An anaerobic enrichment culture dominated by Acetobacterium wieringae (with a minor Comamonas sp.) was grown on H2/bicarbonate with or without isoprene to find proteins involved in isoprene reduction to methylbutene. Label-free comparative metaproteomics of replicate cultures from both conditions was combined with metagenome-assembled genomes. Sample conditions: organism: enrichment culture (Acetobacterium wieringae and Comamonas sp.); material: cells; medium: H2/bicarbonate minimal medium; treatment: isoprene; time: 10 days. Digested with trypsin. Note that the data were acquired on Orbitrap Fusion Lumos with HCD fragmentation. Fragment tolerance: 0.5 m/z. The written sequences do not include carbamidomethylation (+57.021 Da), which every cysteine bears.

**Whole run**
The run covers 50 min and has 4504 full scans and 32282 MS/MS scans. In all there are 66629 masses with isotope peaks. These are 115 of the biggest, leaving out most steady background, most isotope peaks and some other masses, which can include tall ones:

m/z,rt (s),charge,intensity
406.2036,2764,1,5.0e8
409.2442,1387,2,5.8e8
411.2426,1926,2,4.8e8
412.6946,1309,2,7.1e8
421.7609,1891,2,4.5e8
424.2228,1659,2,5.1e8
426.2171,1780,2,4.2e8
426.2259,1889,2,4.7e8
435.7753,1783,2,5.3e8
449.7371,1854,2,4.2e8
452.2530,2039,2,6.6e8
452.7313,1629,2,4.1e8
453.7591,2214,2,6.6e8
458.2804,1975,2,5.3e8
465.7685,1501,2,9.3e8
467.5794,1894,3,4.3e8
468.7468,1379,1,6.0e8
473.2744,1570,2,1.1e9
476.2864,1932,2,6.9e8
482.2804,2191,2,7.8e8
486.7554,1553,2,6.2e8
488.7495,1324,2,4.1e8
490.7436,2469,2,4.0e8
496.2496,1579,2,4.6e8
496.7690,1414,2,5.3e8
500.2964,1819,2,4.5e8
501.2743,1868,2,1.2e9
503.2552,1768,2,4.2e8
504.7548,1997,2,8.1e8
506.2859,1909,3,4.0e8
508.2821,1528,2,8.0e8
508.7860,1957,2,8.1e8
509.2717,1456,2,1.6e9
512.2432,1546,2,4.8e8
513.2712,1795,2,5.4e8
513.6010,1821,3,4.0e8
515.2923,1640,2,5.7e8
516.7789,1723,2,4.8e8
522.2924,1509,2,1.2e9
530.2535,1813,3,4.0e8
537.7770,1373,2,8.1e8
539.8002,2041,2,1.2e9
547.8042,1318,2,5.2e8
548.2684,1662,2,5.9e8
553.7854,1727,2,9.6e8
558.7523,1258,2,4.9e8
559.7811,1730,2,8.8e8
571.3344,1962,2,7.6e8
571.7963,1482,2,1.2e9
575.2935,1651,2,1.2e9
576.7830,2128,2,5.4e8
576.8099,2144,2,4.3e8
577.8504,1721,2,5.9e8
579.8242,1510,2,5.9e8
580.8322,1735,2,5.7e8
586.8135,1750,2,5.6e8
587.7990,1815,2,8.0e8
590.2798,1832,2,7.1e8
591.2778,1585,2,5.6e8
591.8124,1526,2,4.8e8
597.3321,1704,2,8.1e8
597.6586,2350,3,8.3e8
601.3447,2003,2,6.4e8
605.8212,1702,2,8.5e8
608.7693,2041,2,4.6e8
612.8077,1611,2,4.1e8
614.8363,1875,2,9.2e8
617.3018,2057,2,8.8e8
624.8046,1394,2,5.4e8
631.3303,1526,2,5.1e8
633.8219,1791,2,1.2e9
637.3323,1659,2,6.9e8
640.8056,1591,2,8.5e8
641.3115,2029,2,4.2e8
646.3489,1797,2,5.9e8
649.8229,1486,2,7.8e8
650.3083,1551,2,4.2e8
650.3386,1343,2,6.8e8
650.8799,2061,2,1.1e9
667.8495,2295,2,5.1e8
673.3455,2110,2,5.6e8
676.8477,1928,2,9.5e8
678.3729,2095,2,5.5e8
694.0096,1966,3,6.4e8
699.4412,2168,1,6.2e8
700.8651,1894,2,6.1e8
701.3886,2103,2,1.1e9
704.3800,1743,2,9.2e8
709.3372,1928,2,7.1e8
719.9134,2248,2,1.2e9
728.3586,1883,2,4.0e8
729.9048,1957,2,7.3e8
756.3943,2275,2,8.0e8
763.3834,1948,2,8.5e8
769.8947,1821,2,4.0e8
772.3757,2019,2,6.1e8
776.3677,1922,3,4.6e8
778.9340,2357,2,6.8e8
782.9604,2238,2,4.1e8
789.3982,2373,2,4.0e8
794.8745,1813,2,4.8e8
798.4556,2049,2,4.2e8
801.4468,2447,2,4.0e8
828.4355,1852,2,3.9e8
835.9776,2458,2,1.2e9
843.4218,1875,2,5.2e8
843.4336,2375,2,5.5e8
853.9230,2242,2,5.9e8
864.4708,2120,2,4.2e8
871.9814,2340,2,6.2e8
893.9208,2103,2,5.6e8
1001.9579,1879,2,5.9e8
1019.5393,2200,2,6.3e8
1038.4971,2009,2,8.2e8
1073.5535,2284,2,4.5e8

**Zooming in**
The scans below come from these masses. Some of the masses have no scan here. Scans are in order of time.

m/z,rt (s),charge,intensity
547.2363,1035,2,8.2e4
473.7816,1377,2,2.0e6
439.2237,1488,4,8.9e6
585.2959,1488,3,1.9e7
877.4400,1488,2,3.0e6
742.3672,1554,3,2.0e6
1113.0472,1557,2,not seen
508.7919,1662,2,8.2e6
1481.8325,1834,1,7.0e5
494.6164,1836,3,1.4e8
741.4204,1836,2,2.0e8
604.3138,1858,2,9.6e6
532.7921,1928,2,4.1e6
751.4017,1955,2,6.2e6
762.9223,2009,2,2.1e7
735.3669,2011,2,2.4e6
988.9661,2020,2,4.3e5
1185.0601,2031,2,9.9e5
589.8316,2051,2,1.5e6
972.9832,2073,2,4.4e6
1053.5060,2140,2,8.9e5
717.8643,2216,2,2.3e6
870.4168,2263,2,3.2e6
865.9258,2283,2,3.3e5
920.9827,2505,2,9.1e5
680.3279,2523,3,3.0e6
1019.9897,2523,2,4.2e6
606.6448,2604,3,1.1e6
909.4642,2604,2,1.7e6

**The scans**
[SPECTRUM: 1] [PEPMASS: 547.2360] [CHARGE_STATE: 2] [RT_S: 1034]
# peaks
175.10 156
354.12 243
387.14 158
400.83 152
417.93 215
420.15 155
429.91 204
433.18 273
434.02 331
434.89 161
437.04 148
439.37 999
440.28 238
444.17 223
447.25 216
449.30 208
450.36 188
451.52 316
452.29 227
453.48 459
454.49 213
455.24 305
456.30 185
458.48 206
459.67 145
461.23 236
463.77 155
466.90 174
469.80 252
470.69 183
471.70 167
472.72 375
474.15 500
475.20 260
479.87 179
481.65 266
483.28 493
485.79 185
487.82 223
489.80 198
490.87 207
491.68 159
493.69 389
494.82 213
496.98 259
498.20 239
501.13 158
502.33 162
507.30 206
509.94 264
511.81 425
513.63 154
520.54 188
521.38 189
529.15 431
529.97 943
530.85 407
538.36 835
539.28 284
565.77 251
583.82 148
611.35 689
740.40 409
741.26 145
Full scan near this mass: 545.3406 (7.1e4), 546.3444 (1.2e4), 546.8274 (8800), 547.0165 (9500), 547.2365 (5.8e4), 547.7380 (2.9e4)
Top hit: TDHEHSPDR
Assignment confidence: almost certain
Peak labels: {"y1": 175.10, "b3": 354.12, "y3": 387.14, "y7 2+": 439.37, "y4": 474.15, "b4": 483.28, "precursor-H2O 2+": 538.36, "y5": 611.35, "y6": 740.40, "y6 isotope": 741.26}

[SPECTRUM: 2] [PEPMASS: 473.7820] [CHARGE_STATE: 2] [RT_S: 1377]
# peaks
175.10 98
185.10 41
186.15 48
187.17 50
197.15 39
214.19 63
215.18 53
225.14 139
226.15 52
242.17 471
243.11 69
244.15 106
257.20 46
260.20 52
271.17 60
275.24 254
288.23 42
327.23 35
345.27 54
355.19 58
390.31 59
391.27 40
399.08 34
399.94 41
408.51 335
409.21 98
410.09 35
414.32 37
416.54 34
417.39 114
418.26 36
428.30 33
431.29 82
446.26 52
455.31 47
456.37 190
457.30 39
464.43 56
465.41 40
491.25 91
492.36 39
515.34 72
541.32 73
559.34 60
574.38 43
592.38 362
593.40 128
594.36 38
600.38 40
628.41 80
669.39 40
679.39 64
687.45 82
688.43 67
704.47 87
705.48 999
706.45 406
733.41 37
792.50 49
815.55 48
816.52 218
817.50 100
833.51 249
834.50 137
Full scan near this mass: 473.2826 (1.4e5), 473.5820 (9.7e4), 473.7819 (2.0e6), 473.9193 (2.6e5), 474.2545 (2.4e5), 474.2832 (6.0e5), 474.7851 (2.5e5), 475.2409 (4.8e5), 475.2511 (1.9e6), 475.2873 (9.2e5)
Top hit: IQITTDKK
Assignment confidence: almost certain
Peak labels: {"a2": 214.19, "b2-NH3": 225.14, "b2": 242.17, "y2-H2O": 257.20, "y2": 275.24, "a3": 327.23, "b3": 355.19, "y3": 390.31, "y7-H2O 2+": 408.51, "y7 2+": 417.39, "a4": 428.30, "b4": 456.37, "b4 isotope": 457.30, "y4": 491.25, "y4 isotope": 492.36, "y5-H2O": 574.38, "y5": 592.38, "y5 isotope": 593.40, "y6-H2O": 687.45, "y6": 705.48, "y6 isotope": 706.45, "y7-H2O": 815.55, "y7-NH3": 816.52, "y7-NH3 isotope": 817.50, "y7": 833.51, "y7 isotope": 834.50}

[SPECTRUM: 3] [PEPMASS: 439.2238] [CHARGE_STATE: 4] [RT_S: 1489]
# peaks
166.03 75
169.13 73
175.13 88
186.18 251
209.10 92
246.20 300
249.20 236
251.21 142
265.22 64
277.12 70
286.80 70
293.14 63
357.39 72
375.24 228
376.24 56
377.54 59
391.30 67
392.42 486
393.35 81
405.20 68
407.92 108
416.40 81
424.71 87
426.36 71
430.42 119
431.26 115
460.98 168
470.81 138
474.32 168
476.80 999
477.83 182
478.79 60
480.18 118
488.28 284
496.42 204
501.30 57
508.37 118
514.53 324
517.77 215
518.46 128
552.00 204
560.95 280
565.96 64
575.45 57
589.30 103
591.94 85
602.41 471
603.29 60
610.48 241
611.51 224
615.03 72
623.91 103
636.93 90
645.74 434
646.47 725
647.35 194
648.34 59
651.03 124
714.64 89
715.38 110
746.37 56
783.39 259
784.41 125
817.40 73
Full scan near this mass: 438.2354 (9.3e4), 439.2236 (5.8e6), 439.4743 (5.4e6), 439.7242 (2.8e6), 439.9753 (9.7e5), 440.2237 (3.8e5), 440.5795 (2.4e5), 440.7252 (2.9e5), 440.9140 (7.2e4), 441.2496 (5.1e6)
Top hit: NVIHAVEAHHGDVEAR
Assignment confidence: almost certain
Peak labels: {"y1": 175.13, "a2": 186.18, "y2": 246.20, "y3": 375.24, "y3 isotope": 376.24, "y7 2+": 392.42, "y4": 474.32, "y13 3+": 476.80, "y9 2+": 496.42, "y14 3+": 514.53, "y10 2+": 560.95, "y5": 589.30, "y11 2+": 610.48, "y12 2+": 645.74, "y13 2+": 714.64, "y7": 783.39, "y7 isotope": 784.41}

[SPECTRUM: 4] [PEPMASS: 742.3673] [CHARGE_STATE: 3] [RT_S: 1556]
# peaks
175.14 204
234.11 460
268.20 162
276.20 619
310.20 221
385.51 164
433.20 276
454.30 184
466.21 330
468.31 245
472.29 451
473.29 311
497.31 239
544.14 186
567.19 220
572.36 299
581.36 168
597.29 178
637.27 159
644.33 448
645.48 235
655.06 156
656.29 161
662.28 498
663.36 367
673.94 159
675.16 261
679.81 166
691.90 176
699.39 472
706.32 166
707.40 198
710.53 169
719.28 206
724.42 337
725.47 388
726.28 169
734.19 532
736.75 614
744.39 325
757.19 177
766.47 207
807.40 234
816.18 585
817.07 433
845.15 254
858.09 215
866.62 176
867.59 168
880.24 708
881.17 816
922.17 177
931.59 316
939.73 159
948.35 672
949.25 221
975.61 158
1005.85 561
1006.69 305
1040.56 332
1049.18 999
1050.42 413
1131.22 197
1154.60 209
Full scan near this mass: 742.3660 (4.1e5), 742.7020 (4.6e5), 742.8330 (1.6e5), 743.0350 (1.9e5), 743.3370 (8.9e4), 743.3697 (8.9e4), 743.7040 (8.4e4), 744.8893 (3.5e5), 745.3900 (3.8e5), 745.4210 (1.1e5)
Top hit: KSDYTPSRPVTNQGIDTMSK
Assignment confidence: almost certain
Peak labels: {"y2": 234.11, "y4": 466.21, "b8 2+": 468.31, "y9 2+": 497.31, "y5": 581.36, "y11 2+": 597.29, "b12 2+": 673.94, "precursor-H2O 3+": 736.75, "b14 2+": 766.47, "y15 2+": 816.18, "y16 2+": 866.62, "b16 2+": 880.24, "b17-H2O 2+": 922.17, "y17 2+": 948.35, "y18 2+": 1005.85, "y19 2+": 1049.18}

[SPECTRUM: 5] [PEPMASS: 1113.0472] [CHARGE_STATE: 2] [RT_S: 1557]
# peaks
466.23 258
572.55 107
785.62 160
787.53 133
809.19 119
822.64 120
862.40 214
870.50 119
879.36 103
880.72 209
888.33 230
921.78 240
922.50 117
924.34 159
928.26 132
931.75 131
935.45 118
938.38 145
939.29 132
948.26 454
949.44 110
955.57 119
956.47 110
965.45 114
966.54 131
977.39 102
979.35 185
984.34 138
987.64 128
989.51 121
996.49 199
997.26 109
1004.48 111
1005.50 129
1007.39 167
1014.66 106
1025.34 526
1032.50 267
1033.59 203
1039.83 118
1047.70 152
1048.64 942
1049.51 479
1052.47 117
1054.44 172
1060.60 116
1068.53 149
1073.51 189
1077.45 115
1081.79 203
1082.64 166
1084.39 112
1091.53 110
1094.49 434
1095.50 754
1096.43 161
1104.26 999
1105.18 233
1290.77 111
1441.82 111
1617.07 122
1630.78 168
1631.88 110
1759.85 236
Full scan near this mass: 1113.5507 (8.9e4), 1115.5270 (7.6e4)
The same neutral mass as scan 4, at another charge and at about the same time. The peaks in common include that scan's y4, y17 2+ and y18 2+.
Top hit: KSDYTPSRPVTNQGIDTMSK
Assignment confidence: almost certain
Peak labels: {"y4": 466.23, "y8-NH3": 862.40, "y8": 879.36, "b8": 935.45, "y17 2+": 948.26, "b18 2+ or y18-H2O 2+": 996.49, "a9": 1004.48, "y18 2+": 1005.50, "b9": 1032.50, "b9 isotope": 1033.59, "y10-NH3": 1077.45, "y10": 1094.49, "precursor-H2O 2+": 1104.26, "y12": 1290.77, "y15": 1630.78, "y15 isotope": 1631.88, "b16": 1759.85}

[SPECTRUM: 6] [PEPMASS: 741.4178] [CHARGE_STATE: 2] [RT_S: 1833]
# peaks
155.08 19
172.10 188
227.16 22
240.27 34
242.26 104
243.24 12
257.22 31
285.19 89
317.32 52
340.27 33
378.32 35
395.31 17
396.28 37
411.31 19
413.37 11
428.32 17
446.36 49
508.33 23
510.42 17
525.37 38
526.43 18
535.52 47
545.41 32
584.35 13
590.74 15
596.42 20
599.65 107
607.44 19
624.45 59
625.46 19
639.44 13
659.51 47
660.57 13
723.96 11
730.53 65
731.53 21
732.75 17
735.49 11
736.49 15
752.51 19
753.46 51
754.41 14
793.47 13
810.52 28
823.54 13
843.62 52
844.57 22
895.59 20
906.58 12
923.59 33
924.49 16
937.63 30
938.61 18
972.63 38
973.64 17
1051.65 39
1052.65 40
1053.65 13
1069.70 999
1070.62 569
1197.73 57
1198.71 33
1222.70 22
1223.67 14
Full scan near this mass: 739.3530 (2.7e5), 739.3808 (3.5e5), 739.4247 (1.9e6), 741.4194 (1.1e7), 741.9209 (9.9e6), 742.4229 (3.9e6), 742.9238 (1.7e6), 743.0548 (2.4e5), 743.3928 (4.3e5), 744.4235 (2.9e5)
Top hit: GNLKPEIANVEGLK
Assignment confidence: almost certain
Peak labels: {"b2": 172.10, "y2-H2O": 242.26, "a3": 257.22, "b3": 285.19, "y3": 317.32, "b4-NH3": 396.28, "y4": 446.36, "y10 2+": 535.52, "y5": 545.41, "y11 2+": 599.65, "y6": 659.51, "y6 isotope": 660.57, "y7": 730.53, "y7 isotope": 731.53, "b7": 752.51, "b8": 823.54, "y8": 843.62, "y8 isotope": 844.57, "b9": 937.63, "b9 isotope": 938.61, "y9": 972.63, "y9 isotope": 973.64, "y10-H2O": 1051.65, "y10-NH3": 1052.65, "y10-NH3 isotope": 1053.65, "y10": 1069.70, "y10 isotope": 1070.62, "y11": 1197.73, "y11 isotope": 1198.71, "b12": 1222.70, "b12 isotope": 1223.67}

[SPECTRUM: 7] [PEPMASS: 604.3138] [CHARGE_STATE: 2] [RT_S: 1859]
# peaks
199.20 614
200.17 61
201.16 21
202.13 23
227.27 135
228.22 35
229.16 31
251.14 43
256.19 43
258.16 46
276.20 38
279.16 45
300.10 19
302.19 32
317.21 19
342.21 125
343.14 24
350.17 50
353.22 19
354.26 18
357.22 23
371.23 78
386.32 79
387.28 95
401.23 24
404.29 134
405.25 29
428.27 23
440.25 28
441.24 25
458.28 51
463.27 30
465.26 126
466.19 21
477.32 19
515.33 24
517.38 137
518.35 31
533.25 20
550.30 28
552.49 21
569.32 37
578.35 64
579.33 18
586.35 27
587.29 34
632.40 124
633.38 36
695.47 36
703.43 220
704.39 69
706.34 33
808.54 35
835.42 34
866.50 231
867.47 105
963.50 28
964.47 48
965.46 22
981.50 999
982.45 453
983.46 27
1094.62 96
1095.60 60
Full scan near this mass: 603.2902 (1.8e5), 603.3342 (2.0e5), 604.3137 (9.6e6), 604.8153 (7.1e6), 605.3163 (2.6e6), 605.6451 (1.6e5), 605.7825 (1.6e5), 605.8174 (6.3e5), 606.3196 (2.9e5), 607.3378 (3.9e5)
Top hit: LIDYADIQEK
Assignment confidence: almost certain
Peak labels: {"a2": 199.20, "b2": 227.27, "y2-H2O": 258.16, "y2": 276.20, "b3": 342.21, "y3-H2O": 386.32, "y3-NH3": 387.28, "y3": 404.29, "y3 isotope": 405.25, "a4": 477.32, "y4": 517.38, "y4 isotope": 518.35, "y5": 632.40, "y5 isotope": 633.38, "y6": 703.43, "y6 isotope": 704.39, "y7": 866.50, "y7 isotope": 867.47, "y8-H2O": 963.50, "y8-NH3": 964.47, "y8-NH3 isotope": 965.46, "y8": 981.50, "y8 isotope": 982.45, "y9": 1094.62, "y9 isotope": 1095.60}

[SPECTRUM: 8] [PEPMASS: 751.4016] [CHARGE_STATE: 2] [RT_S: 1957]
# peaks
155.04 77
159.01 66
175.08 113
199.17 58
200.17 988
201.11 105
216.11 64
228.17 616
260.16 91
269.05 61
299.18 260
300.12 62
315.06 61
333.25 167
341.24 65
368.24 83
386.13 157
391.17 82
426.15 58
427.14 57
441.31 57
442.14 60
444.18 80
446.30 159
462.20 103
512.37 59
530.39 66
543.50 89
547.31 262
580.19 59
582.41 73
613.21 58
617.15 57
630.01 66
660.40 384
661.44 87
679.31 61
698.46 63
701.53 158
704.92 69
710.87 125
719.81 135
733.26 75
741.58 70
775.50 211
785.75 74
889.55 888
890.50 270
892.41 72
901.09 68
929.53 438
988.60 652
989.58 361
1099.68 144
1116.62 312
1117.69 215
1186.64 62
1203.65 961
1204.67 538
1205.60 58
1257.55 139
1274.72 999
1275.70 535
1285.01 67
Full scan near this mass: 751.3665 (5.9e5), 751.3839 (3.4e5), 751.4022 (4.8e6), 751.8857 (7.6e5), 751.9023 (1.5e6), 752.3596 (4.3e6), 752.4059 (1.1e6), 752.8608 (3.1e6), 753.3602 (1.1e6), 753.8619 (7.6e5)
Top hit: NIASQVNDITISAR
Assignment confidence: almost certain
Peak labels: {"y1": 175.08, "a2": 200.17, "b2": 228.17, "b3": 299.18, "y3": 333.25, "b4-H2O": 368.24, "b4": 386.13, "y4": 446.30, "y5-NH3": 530.39, "y5": 547.31, "b6": 613.21, "y6": 660.40, "y6 isotope": 661.44, "y7": 775.50, "y8": 889.55, "y8 isotope": 890.50, "y9": 988.60, "y9 isotope": 989.58, "y10-NH3": 1099.68, "y10": 1116.62, "y10 isotope": 1117.69, "y11-NH3": 1186.64, "y11": 1203.65, "y11 isotope": 1204.67, "y12": 1274.72, "y12 isotope": 1275.70}

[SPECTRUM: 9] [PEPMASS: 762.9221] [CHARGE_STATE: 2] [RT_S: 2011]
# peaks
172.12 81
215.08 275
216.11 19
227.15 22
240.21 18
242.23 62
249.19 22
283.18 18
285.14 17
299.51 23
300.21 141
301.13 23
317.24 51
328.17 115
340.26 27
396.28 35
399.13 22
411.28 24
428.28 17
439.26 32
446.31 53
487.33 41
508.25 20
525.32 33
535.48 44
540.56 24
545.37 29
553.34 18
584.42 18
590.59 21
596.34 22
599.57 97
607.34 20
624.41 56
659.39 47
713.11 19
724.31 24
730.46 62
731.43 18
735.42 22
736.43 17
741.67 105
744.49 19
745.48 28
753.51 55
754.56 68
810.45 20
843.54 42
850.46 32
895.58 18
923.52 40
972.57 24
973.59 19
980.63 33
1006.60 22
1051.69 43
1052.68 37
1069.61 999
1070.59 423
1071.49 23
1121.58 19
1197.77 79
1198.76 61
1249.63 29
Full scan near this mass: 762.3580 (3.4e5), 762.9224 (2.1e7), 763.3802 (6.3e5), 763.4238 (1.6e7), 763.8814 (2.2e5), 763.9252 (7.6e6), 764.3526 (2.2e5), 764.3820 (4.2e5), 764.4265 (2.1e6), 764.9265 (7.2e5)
Compared with scan 6, the neutral mass is about 43.01 Da heavier. The peaks in common include scan 6's y5, y6, y7, y8, y9, y10, y11 and y11 2+. Shifted by that mass: scan 6's b2 to 215.08, b3 to 328.17, b9 to 980.63.
Top hit: (+43.01)-GNLKPEIANVEGLK
Assignment confidence: highly likely
Peak labels: {"b2": 215.08, "y2-H2O": 242.23, "a3": 300.21, "y3": 317.24, "b3": 328.17, "b4-NH3": 439.26, "y4": 446.31, "a5": 525.32, "y5": 545.37, "b5": 553.34, "y11 2+": 599.57, "y6": 659.39, "y7": 730.46, "y7 isotope": 731.43, "y8": 843.54, "y9": 972.57, "b9": 980.63, "y10": 1069.61, "y10 isotope": 1070.59, "y11": 1197.77, "y11 isotope": 1198.76}

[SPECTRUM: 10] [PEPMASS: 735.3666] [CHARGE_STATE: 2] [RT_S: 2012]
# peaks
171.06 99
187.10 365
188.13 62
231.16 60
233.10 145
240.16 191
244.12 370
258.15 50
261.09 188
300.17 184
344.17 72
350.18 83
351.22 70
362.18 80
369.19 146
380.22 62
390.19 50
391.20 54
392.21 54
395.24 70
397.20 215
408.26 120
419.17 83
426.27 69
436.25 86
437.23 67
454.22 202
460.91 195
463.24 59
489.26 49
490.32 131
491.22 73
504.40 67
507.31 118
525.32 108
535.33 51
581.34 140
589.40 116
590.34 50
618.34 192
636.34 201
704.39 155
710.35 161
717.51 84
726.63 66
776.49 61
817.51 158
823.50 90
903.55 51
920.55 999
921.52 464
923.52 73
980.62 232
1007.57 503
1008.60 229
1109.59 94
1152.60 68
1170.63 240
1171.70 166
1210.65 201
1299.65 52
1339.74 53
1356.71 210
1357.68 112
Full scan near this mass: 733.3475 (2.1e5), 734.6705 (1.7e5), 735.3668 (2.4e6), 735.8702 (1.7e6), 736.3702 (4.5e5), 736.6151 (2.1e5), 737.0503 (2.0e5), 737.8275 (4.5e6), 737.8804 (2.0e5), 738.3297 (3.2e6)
Top hit: IGEYSPIESVYGR
Assignment confidence: almost certain
Peak labels: {"b2": 171.06, "b3": 300.17, "y3": 395.24, "y8 2+": 460.91, "b4": 463.24, "y9 2+": 504.40, "y5": 581.34, "y6": 710.35, "precursor-H2O 2+": 726.63, "y7": 823.50, "y8-NH3": 903.55, "y8": 920.55, "y8 isotope": 921.52, "y9": 1007.57, "y9 isotope": 1008.60, "y10-H2O": 1152.60, "y10": 1170.63, "y10 isotope": 1171.70, "a11": 1210.65, "y11": 1299.65, "y12-NH3": 1339.74, "y12": 1356.71, "y12 isotope": 1357.68}

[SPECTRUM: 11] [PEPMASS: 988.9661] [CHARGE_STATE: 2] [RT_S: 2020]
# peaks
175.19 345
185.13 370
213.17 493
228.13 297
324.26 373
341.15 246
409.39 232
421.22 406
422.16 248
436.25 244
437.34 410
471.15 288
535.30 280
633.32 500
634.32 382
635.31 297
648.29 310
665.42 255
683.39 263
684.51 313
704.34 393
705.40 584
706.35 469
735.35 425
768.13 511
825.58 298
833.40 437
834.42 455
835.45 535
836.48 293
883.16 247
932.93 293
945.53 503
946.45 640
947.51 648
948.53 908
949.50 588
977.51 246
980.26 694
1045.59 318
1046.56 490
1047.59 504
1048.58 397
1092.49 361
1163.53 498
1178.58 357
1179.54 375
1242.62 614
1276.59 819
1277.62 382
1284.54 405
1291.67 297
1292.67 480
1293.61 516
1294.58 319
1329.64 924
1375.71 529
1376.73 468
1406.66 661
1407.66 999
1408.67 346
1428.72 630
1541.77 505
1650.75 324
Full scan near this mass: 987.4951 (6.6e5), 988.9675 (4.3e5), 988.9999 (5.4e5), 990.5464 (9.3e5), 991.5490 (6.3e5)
Top hit: TSDGQIVLADEISPDTCR
Assignment confidence: almost certain
Peak labels: {"y1": 175.19, "y3": 436.25, "b5-H2O": 471.15, "y5": 648.29, "b7-H2O": 683.39, "y6": 735.35, "y8": 977.51, "precursor-H2O 2+": 980.26, "y9": 1092.49, "y10": 1163.53, "b12": 1242.62, "y11": 1276.59, "y11 isotope": 1277.62, "b13": 1329.64, "y12": 1375.71, "y12 isotope": 1376.73, "b15": 1541.77}

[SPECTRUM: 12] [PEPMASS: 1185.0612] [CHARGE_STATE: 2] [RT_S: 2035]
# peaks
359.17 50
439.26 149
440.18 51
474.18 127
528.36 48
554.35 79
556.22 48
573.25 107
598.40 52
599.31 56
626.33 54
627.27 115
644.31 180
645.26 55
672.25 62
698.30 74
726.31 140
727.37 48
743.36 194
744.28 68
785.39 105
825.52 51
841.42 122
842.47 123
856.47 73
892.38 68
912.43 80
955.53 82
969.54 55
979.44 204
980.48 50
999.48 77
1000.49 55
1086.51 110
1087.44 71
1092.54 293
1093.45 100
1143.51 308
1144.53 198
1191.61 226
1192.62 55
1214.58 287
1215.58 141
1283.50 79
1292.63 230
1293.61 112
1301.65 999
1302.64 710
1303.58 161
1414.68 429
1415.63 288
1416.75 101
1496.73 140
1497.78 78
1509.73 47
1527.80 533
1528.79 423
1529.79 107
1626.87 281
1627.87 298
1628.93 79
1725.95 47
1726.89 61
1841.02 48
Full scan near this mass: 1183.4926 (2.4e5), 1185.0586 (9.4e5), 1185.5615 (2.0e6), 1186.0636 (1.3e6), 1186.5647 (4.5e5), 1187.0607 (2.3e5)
Top hit: AVDENDVVLISAGSSAGTEDYTR
Assignment confidence: almost certain
Peak labels: {"y3": 439.26, "y3 isotope": 440.18, "y4": 554.35, "b6-H2O": 626.33, "b6-NH3": 627.27, "b6": 644.31, "b6 isotope": 645.26, "b7-NH3": 726.31, "b7-NH3 isotope": 727.37, "b7": 743.36, "b7 isotope": 744.28, "b8-NH3": 825.52, "y7": 841.42, "b8": 842.47, "y8": 912.43, "b9": 955.53, "y9": 999.48, "y9 isotope": 1000.49, "y10": 1086.51, "y10 isotope": 1087.44, "y11": 1143.51, "y11 isotope": 1144.53, "y12": 1214.58, "y12 isotope": 1215.58, "y13": 1301.65, "y13 isotope": 1302.64, "y14": 1414.68, "y14 isotope": 1415.63, "y15-H2O": 1509.73, "y15": 1527.80, "y16": 1626.87, "y16 isotope": 1627.87, "y17": 1725.95, "y17 isotope": 1726.89, "y18": 1841.02}

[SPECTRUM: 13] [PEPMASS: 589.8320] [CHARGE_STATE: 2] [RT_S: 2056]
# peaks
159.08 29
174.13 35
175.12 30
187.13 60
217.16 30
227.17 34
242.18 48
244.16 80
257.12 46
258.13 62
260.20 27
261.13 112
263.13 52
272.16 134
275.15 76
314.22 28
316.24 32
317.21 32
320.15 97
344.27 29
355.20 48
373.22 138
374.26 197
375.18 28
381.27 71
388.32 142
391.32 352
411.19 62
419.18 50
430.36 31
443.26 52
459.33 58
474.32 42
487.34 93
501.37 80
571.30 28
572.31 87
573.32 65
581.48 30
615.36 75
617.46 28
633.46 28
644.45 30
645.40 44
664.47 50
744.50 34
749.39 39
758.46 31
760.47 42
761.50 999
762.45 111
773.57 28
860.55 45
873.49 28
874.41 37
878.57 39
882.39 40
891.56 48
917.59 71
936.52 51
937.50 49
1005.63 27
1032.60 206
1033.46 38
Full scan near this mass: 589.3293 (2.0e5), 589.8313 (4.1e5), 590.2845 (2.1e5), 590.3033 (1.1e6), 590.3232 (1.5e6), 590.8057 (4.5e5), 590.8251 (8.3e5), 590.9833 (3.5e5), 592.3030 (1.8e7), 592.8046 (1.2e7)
Top hit: FNGVPYIIQK
Assignment confidence: almost certain
Peak labels: {"b2-H2O": 244.16, "y2": 275.15, "y6 2+": 381.27, "y3": 388.32, "y8 2+": 459.33, "a5": 487.34, "y4": 501.37, "y5": 664.47, "y6-NH3": 744.50, "y6": 761.50, "y6 isotope": 762.45, "y7": 860.55, "y8": 917.59, "b9": 1032.60, "b9 isotope": 1033.46}

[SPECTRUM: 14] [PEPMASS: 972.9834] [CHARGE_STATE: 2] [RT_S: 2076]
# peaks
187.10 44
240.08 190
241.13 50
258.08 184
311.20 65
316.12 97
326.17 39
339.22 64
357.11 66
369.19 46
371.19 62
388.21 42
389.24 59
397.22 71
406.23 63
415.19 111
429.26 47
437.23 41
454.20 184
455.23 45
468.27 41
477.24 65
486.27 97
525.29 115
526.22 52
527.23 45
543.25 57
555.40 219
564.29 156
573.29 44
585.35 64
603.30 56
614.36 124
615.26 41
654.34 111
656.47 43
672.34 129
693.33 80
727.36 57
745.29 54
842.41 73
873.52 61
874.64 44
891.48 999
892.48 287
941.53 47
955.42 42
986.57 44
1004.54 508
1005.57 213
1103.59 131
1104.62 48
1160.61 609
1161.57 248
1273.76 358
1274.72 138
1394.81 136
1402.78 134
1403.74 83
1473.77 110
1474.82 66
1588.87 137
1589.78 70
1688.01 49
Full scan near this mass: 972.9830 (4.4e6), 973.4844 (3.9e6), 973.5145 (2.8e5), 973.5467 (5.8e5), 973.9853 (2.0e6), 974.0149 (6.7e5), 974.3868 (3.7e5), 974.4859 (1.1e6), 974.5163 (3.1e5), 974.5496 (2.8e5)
Top hit: EQVDAELGVLPTESAQMK
Assignment confidence: almost certain
Peak labels: {"b2-H2O": 240.08, "b2": 258.08, "b3-H2O": 339.22, "b3": 357.11, "y3-H2O": 388.21, "y3-NH3": 389.24, "y3": 406.23, "b4-H2O": 454.20, "y4": 477.24, "b5-H2O": 525.29, "b5": 543.25, "y5": 564.29, "b6-H2O": 654.34, "b6": 672.34, "y6": 693.33, "b8": 842.41, "y8-H2O": 873.52, "y8": 891.48, "y8 isotope": 892.48, "b9": 941.53, "y9-H2O": 986.57, "y9": 1004.54, "y9 isotope": 1005.57, "y10": 1103.59, "y10 isotope": 1104.62, "y11": 1160.61, "y11 isotope": 1161.57, "y12": 1273.76, "y12 isotope": 1274.72, "y13": 1402.78, "y13 isotope": 1403.74, "y14": 1473.77, "y14 isotope": 1474.82, "y15": 1588.87, "y15 isotope": 1589.78, "y16": 1688.01}

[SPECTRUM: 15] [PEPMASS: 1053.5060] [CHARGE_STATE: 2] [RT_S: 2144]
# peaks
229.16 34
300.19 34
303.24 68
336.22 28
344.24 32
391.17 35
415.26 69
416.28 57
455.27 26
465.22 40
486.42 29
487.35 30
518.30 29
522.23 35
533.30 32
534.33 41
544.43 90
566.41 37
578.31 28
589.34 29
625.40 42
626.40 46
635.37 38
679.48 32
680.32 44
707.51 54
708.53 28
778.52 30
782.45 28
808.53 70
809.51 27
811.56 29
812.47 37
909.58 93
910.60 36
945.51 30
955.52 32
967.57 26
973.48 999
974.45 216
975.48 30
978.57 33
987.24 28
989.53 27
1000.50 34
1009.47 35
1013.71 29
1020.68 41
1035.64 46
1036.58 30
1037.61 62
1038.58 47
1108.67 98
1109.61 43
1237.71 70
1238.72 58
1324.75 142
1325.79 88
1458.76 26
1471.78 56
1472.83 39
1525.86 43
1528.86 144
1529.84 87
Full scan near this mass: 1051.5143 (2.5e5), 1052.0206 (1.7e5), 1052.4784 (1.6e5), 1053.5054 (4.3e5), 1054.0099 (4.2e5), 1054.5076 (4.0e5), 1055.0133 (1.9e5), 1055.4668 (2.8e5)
Top hit: ADIDYGFSEAQTTYGAIGVK
Assignment confidence: almost certain
Peak labels: {"y2-NH3": 229.16, "b3": 300.19, "y3": 303.24, "b4": 415.26, "y5": 487.35, "y6": 544.43, "b5": 578.31, "b6": 635.37, "y7": 707.51, "y7 isotope": 708.53, "b7": 782.45, "y8": 808.53, "y8 isotope": 809.51, "y9": 909.58, "y9 isotope": 910.60, "y10-NH3": 1020.68, "y10": 1037.61, "y10 isotope": 1038.58, "y11": 1108.67, "y11 isotope": 1109.61, "y12": 1237.71, "y12 isotope": 1238.72, "y13": 1324.75, "y13 isotope": 1325.79, "y14": 1471.78, "y14 isotope": 1472.83, "y15": 1528.86, "y15 isotope": 1529.84}

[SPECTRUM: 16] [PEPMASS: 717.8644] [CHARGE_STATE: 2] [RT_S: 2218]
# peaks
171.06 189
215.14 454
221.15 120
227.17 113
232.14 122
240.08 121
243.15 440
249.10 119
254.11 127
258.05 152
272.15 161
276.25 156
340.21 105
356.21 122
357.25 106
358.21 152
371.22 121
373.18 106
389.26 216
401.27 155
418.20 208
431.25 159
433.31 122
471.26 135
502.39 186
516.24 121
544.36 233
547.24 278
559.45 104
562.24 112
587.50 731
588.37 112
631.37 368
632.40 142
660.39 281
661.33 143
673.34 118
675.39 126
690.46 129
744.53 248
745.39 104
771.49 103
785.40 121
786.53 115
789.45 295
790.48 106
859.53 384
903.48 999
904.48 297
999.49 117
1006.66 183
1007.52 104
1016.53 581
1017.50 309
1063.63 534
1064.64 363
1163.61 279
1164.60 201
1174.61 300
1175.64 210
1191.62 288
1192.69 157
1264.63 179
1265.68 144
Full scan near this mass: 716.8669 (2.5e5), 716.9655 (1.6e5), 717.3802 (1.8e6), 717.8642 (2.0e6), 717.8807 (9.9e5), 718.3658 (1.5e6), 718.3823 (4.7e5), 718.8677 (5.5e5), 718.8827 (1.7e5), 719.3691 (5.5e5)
Top hit: VATFLNELEGEGR
Assignment confidence: almost certain
Peak labels: {"b2": 171.06, "y2-NH3": 215.14, "y2": 232.14, "b3-H2O": 254.11, "b3": 272.15, "b4-H2O": 401.27, "y4": 418.20, "y5": 547.24, "y6": 660.39, "y6 isotope": 661.33, "y7": 789.45, "y7 isotope": 790.48, "y8": 903.48, "y8 isotope": 904.48, "b9-H2O or y9-NH3": 999.49, "y9": 1016.53, "y10": 1163.61, "y10 isotope": 1164.60, "y11": 1264.63, "y11 isotope": 1265.68}

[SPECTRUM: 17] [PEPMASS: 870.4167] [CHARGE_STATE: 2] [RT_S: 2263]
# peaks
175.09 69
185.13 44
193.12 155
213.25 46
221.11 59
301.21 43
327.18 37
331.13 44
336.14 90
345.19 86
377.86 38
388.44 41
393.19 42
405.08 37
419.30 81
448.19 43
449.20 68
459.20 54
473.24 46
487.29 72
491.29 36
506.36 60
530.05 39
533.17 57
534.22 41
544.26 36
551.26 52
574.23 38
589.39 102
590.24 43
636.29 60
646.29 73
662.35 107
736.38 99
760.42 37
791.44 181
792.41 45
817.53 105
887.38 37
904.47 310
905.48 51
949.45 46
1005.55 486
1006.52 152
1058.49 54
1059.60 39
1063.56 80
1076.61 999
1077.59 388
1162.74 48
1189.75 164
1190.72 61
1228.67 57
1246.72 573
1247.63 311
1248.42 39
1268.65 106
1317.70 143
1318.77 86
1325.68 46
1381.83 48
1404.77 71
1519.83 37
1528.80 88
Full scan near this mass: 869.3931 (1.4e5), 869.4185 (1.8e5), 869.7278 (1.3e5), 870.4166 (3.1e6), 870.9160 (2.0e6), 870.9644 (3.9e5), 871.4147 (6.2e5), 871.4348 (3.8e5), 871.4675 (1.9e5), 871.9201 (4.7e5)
Top hit: GYDSAGIATLENEMIR
Assignment confidence: almost certain
Peak labels: {"y1": 175.09, "a2": 193.12, "b2": 221.11, "b3": 336.14, "b4-H2O": 405.08, "y3": 419.30, "b6-H2O": 533.17, "b6": 551.26, "a7": 636.29, "b7-H2O": 646.29, "y5": 662.35, "y14 2+": 760.42, "y6": 791.44, "y6 isotope": 792.41, "y7-NH3": 887.38, "y7": 904.47, "y7 isotope": 905.48, "b10": 949.45, "y8": 1005.55, "y8 isotope": 1006.52, "y9-H2O": 1058.49, "y9": 1076.61, "y9 isotope": 1077.59, "y10": 1189.75, "y10 isotope": 1190.72, "y11-H2O": 1228.67, "y11": 1246.72, "y11 isotope": 1247.63, "y12": 1317.70, "y12 isotope": 1318.77, "y13": 1404.77, "y14": 1519.83}

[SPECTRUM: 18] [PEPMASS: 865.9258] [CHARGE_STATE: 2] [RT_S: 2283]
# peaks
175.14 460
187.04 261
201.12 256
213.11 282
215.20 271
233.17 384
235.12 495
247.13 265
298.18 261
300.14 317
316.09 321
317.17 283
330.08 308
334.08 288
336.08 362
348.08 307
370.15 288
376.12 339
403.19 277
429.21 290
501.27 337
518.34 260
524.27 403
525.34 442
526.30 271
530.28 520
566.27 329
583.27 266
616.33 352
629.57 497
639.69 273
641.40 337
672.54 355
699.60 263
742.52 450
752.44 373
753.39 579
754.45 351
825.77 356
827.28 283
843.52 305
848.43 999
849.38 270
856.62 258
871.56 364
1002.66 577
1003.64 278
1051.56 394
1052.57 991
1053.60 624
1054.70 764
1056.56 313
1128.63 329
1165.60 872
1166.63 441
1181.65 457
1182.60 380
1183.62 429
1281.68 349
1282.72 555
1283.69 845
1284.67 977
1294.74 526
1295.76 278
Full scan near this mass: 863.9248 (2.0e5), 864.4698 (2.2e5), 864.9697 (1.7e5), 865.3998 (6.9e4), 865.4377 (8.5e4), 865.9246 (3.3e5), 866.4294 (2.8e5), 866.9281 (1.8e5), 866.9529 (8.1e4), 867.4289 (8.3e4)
Top hit: YTTAEYMEIVNQIR
Assignment confidence: almost certain
Peak labels: {"y1": 175.14, "b2-H2O": 247.13, "y4": 530.28, "b5": 566.27, "y9 2+": 583.27, "y5": 629.57, "y6": 742.52, "y7": 871.56, "y8": 1002.66, "y8 isotope": 1003.64, "y9": 1165.60, "y9 isotope": 1166.63, "y10": 1294.74, "y10 isotope": 1295.76}

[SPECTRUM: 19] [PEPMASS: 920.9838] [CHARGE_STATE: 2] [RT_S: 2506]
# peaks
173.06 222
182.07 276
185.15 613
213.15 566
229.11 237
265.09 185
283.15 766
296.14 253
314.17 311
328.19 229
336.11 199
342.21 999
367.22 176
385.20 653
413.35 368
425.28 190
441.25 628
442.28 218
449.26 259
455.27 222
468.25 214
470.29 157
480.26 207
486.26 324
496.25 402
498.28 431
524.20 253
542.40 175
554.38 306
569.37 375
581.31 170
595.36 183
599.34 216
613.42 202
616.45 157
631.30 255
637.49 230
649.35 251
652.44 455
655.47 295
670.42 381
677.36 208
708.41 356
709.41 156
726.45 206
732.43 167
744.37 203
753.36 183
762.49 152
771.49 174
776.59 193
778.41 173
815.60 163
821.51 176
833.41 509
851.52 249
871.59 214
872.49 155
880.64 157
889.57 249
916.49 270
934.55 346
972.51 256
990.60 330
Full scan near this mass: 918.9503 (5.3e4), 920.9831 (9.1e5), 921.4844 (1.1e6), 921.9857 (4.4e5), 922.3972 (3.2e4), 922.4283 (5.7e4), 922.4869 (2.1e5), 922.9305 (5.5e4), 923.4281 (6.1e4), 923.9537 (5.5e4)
Top hit: LVEVLTAYTPSEALATY
Assignment confidence: almost certain
Peak labels: {"y1": 182.07, "a2": 185.15, "b2": 213.15, "y2-H2O": 265.09, "y2": 283.15, "a3": 314.17, "b3": 342.21, "b4": 441.25, "b4 isotope": 442.28, "y4-H2O": 449.26, "b5": 554.38, "b6-H2O": 637.49, "y6-H2O": 649.35, "b6": 655.47, "b7-H2O": 708.41, "b7-H2O isotope": 709.41, "b7": 726.45, "y8": 851.52, "b8-H2O": 871.59, "b8": 889.57, "b9-H2O": 972.51, "b9": 990.60}

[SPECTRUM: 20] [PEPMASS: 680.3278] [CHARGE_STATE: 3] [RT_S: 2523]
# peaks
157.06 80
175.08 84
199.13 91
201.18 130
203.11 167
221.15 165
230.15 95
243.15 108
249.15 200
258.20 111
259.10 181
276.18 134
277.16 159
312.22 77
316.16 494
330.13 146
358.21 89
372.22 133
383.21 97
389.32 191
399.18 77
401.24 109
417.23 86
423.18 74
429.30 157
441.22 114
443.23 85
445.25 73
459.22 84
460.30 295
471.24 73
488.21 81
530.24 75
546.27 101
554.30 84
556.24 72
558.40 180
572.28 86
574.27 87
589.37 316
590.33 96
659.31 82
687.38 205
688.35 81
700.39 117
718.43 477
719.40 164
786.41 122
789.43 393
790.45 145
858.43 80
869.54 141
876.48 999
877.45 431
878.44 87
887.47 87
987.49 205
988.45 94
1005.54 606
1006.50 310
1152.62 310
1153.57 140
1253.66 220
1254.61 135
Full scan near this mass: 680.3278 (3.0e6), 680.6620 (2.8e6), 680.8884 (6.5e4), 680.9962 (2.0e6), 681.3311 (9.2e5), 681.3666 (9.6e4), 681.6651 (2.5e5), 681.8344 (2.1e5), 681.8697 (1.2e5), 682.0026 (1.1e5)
Top hit: SDLIEEVTFESAEEALEK
Assignment confidence: almost certain
Peak labels: {"a2": 175.08, "b2": 203.11, "y2-H2O": 258.20, "y2": 276.18, "b3": 316.16, "y3-NH3": 372.22, "y3": 389.32, "b4": 429.30, "y4": 460.30, "a5": 530.24, "b5": 558.40, "y5": 589.37, "y5 isotope": 590.33, "b6": 687.38, "b6 isotope": 688.35, "y6-H2O": 700.39, "y6": 718.43, "y6 isotope": 719.40, "b7": 786.41, "y7": 789.43, "y8-H2O": 858.43, "b8-H2O": 869.54, "y8": 876.48, "y8 isotope": 877.45, "b8": 887.47, "y9-H2O": 987.49, "y9-H2O isotope": 988.45, "y9": 1005.54, "y9 isotope": 1006.50, "y10": 1152.62, "y10 isotope": 1153.57, "y11": 1253.66, "y11 isotope": 1254.61}

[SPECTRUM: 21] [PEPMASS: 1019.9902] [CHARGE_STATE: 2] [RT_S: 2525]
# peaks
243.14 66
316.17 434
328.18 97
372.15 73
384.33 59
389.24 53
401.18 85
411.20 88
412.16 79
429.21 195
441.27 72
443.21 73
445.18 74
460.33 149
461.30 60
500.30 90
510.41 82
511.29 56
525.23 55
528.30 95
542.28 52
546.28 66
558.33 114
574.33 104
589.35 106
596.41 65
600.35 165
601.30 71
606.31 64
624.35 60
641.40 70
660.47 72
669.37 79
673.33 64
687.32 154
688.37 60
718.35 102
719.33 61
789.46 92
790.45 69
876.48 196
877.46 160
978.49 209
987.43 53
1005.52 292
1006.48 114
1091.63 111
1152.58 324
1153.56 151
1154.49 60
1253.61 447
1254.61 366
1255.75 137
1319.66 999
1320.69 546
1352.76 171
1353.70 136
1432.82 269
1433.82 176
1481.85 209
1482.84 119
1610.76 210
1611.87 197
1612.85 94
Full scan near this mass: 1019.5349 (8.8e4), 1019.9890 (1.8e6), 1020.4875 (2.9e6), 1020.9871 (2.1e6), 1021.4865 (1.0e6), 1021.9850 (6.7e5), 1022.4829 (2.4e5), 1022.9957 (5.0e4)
Same neutral mass as scan 20, at another charge and at about the same time. Shared peaks include scan 20's y4, y5, y6, y7, y8, y9, y10 and y11.
Top hit: SDLIEEVTFESAEEALEK
Assignment confidence: almost certain
Peak labels: {"b3": 316.17, "y3-NH3": 372.15, "y3": 389.24, "a4": 401.18, "b4-H2O": 411.20, "b4": 429.21, "y4-NH3": 443.21, "y4": 460.33, "y4 isotope": 461.30, "b5": 558.33, "y5": 589.35, "b6-H2O": 669.37, "b6": 687.32, "b6 isotope": 688.37, "y6": 718.35, "y6 isotope": 719.33, "y7": 789.46, "y8": 876.48, "y9-H2O": 987.43, "y9": 1005.52, "y9 isotope": 1006.48, "y10": 1152.58, "y10 isotope": 1153.56, "y11": 1253.61, "y11 isotope": 1254.61, "y12": 1352.76, "y12 isotope": 1353.70, "y13": 1481.85, "y13 isotope": 1482.84, "y14": 1610.76, "y14 isotope": 1611.87}

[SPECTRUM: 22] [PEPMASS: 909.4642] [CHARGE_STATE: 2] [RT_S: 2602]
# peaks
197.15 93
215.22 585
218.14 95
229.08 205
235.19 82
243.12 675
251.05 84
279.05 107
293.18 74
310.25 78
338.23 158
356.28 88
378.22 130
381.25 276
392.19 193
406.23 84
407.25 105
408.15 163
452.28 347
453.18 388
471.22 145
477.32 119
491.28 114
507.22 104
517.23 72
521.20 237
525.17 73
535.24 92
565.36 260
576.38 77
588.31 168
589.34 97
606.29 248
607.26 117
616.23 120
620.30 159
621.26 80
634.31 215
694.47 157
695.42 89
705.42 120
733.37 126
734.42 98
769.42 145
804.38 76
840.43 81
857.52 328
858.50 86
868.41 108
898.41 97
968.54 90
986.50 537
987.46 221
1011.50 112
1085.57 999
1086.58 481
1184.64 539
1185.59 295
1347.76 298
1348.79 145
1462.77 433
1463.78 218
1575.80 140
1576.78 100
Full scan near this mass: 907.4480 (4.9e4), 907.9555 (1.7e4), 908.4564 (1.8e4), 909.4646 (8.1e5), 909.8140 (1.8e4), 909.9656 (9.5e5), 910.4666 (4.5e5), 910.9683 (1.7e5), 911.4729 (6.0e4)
Top hit: ELIDYVVEYELAYAK
Assignment confidence: almost certain
Peak labels: {"a2": 215.22, "y2": 218.14, "b2": 243.12, "b3-H2O": 338.23, "b3": 356.28, "y3": 381.25, "y4": 452.28, "b4-H2O": 453.18, "b4": 471.22, "y5": 565.36, "a5": 606.29, "b5-H2O": 616.23, "b5": 634.31, "y6": 694.47, "y6 isotope": 695.42, "a6": 705.42, "b6": 733.37, "a7": 804.38, "y7-NH3": 840.43, "y7": 857.52, "y7 isotope": 858.50, "y8-H2O": 968.54, "y8": 986.50, "y8 isotope": 987.46, "y9": 1085.57, "y9 isotope": 1086.58, "y10": 1184.64, "y10 isotope": 1185.59, "y11": 1347.76, "y11 isotope": 1348.79, "y12": 1462.77, "y12 isotope": 1463.78, "y13": 1575.80, "y13 isotope": 1576.78}

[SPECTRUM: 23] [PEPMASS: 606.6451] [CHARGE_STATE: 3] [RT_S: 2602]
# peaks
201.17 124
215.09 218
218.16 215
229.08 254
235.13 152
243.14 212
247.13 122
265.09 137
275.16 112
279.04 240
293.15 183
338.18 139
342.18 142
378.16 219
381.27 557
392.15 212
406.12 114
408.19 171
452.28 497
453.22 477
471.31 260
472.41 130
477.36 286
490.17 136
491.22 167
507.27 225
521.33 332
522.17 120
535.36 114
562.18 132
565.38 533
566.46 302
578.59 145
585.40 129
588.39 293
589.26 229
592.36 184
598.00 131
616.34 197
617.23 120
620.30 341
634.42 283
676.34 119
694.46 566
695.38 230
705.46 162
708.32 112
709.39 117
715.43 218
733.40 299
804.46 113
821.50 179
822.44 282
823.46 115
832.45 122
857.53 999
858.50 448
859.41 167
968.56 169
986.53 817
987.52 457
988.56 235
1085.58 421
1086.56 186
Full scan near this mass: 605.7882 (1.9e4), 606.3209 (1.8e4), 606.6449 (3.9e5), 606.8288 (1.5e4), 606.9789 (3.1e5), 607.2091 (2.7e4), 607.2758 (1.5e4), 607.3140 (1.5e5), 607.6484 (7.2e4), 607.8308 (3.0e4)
Same neutral mass as scan 22, in a different charge state and at about the same time. Shared peaks include that scan's y2, y3, y4, y5, y6, y7, y8 and y9.
Top hit: ELIDYVVEYELAYAK
Assignment confidence: almost certain
Peak labels: {"y2-NH3": 201.17, "a2": 215.09, "y2": 218.16, "b2": 243.14, "y3": 381.27, "y4": 452.28, "b4": 471.31, "y5": 565.38, "b5-H2O": 616.34, "b5": 634.42, "y6": 694.46, "y6 isotope": 695.38, "a6": 705.46, "b6-H2O": 715.43, "b6": 733.40, "b7": 832.45, "y7": 857.53, "y7 isotope": 858.50, "y8-H2O": 968.56, "y8": 986.53, "y8 isotope": 987.52, "y9": 1085.58, "y9 isotope": 1086.56}

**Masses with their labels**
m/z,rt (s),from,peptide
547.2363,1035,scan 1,TDHEHSPDR
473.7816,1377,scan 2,IQITTDKK
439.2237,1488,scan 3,NVIHAVEAHHGDVEAR
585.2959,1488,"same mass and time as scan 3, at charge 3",NVIHAVEAHHGDVEAR
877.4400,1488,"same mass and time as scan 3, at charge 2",NVIHAVEAHHGDVEAR
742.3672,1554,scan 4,KSDYTPSRPVTNQGIDTMSK
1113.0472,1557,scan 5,KSDYTPSRPVTNQGIDTMSK
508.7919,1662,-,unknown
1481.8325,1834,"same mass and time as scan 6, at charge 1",GNLKPEIANVEGLK
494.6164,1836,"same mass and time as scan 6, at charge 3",GNLKPEIANVEGLK
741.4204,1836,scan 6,GNLKPEIANVEGLK
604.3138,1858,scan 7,LIDYADIQEK
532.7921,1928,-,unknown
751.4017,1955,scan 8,NIASQVNDITISAR
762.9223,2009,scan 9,(+43.01)-GNLKPEIANVEGLK
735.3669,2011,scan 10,IGEYSPIESVYGR
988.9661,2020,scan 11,TSDGQIVLADEISPDTCR
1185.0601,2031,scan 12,AVDENDVVLISAGSSAGTEDYTR
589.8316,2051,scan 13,FNGVPYIIQK
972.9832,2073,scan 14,EQVDAELGVLPTESAQMK
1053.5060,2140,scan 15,ADIDYGFSEAQTTYGAIGVK
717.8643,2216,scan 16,VATFLNELEGEGR
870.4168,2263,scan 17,GYDSAGIATLENEMIR
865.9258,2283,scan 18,YTTAEYMEIVNQIR
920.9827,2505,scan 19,LVEVLTAYTPSEALATY
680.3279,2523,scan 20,SDLIEEVTFESAEEALEK
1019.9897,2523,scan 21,SDLIEEVTFESAEEALEK
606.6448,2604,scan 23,ELIDYVVEYELAYAK
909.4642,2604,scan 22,ELIDYVVEYELAYAK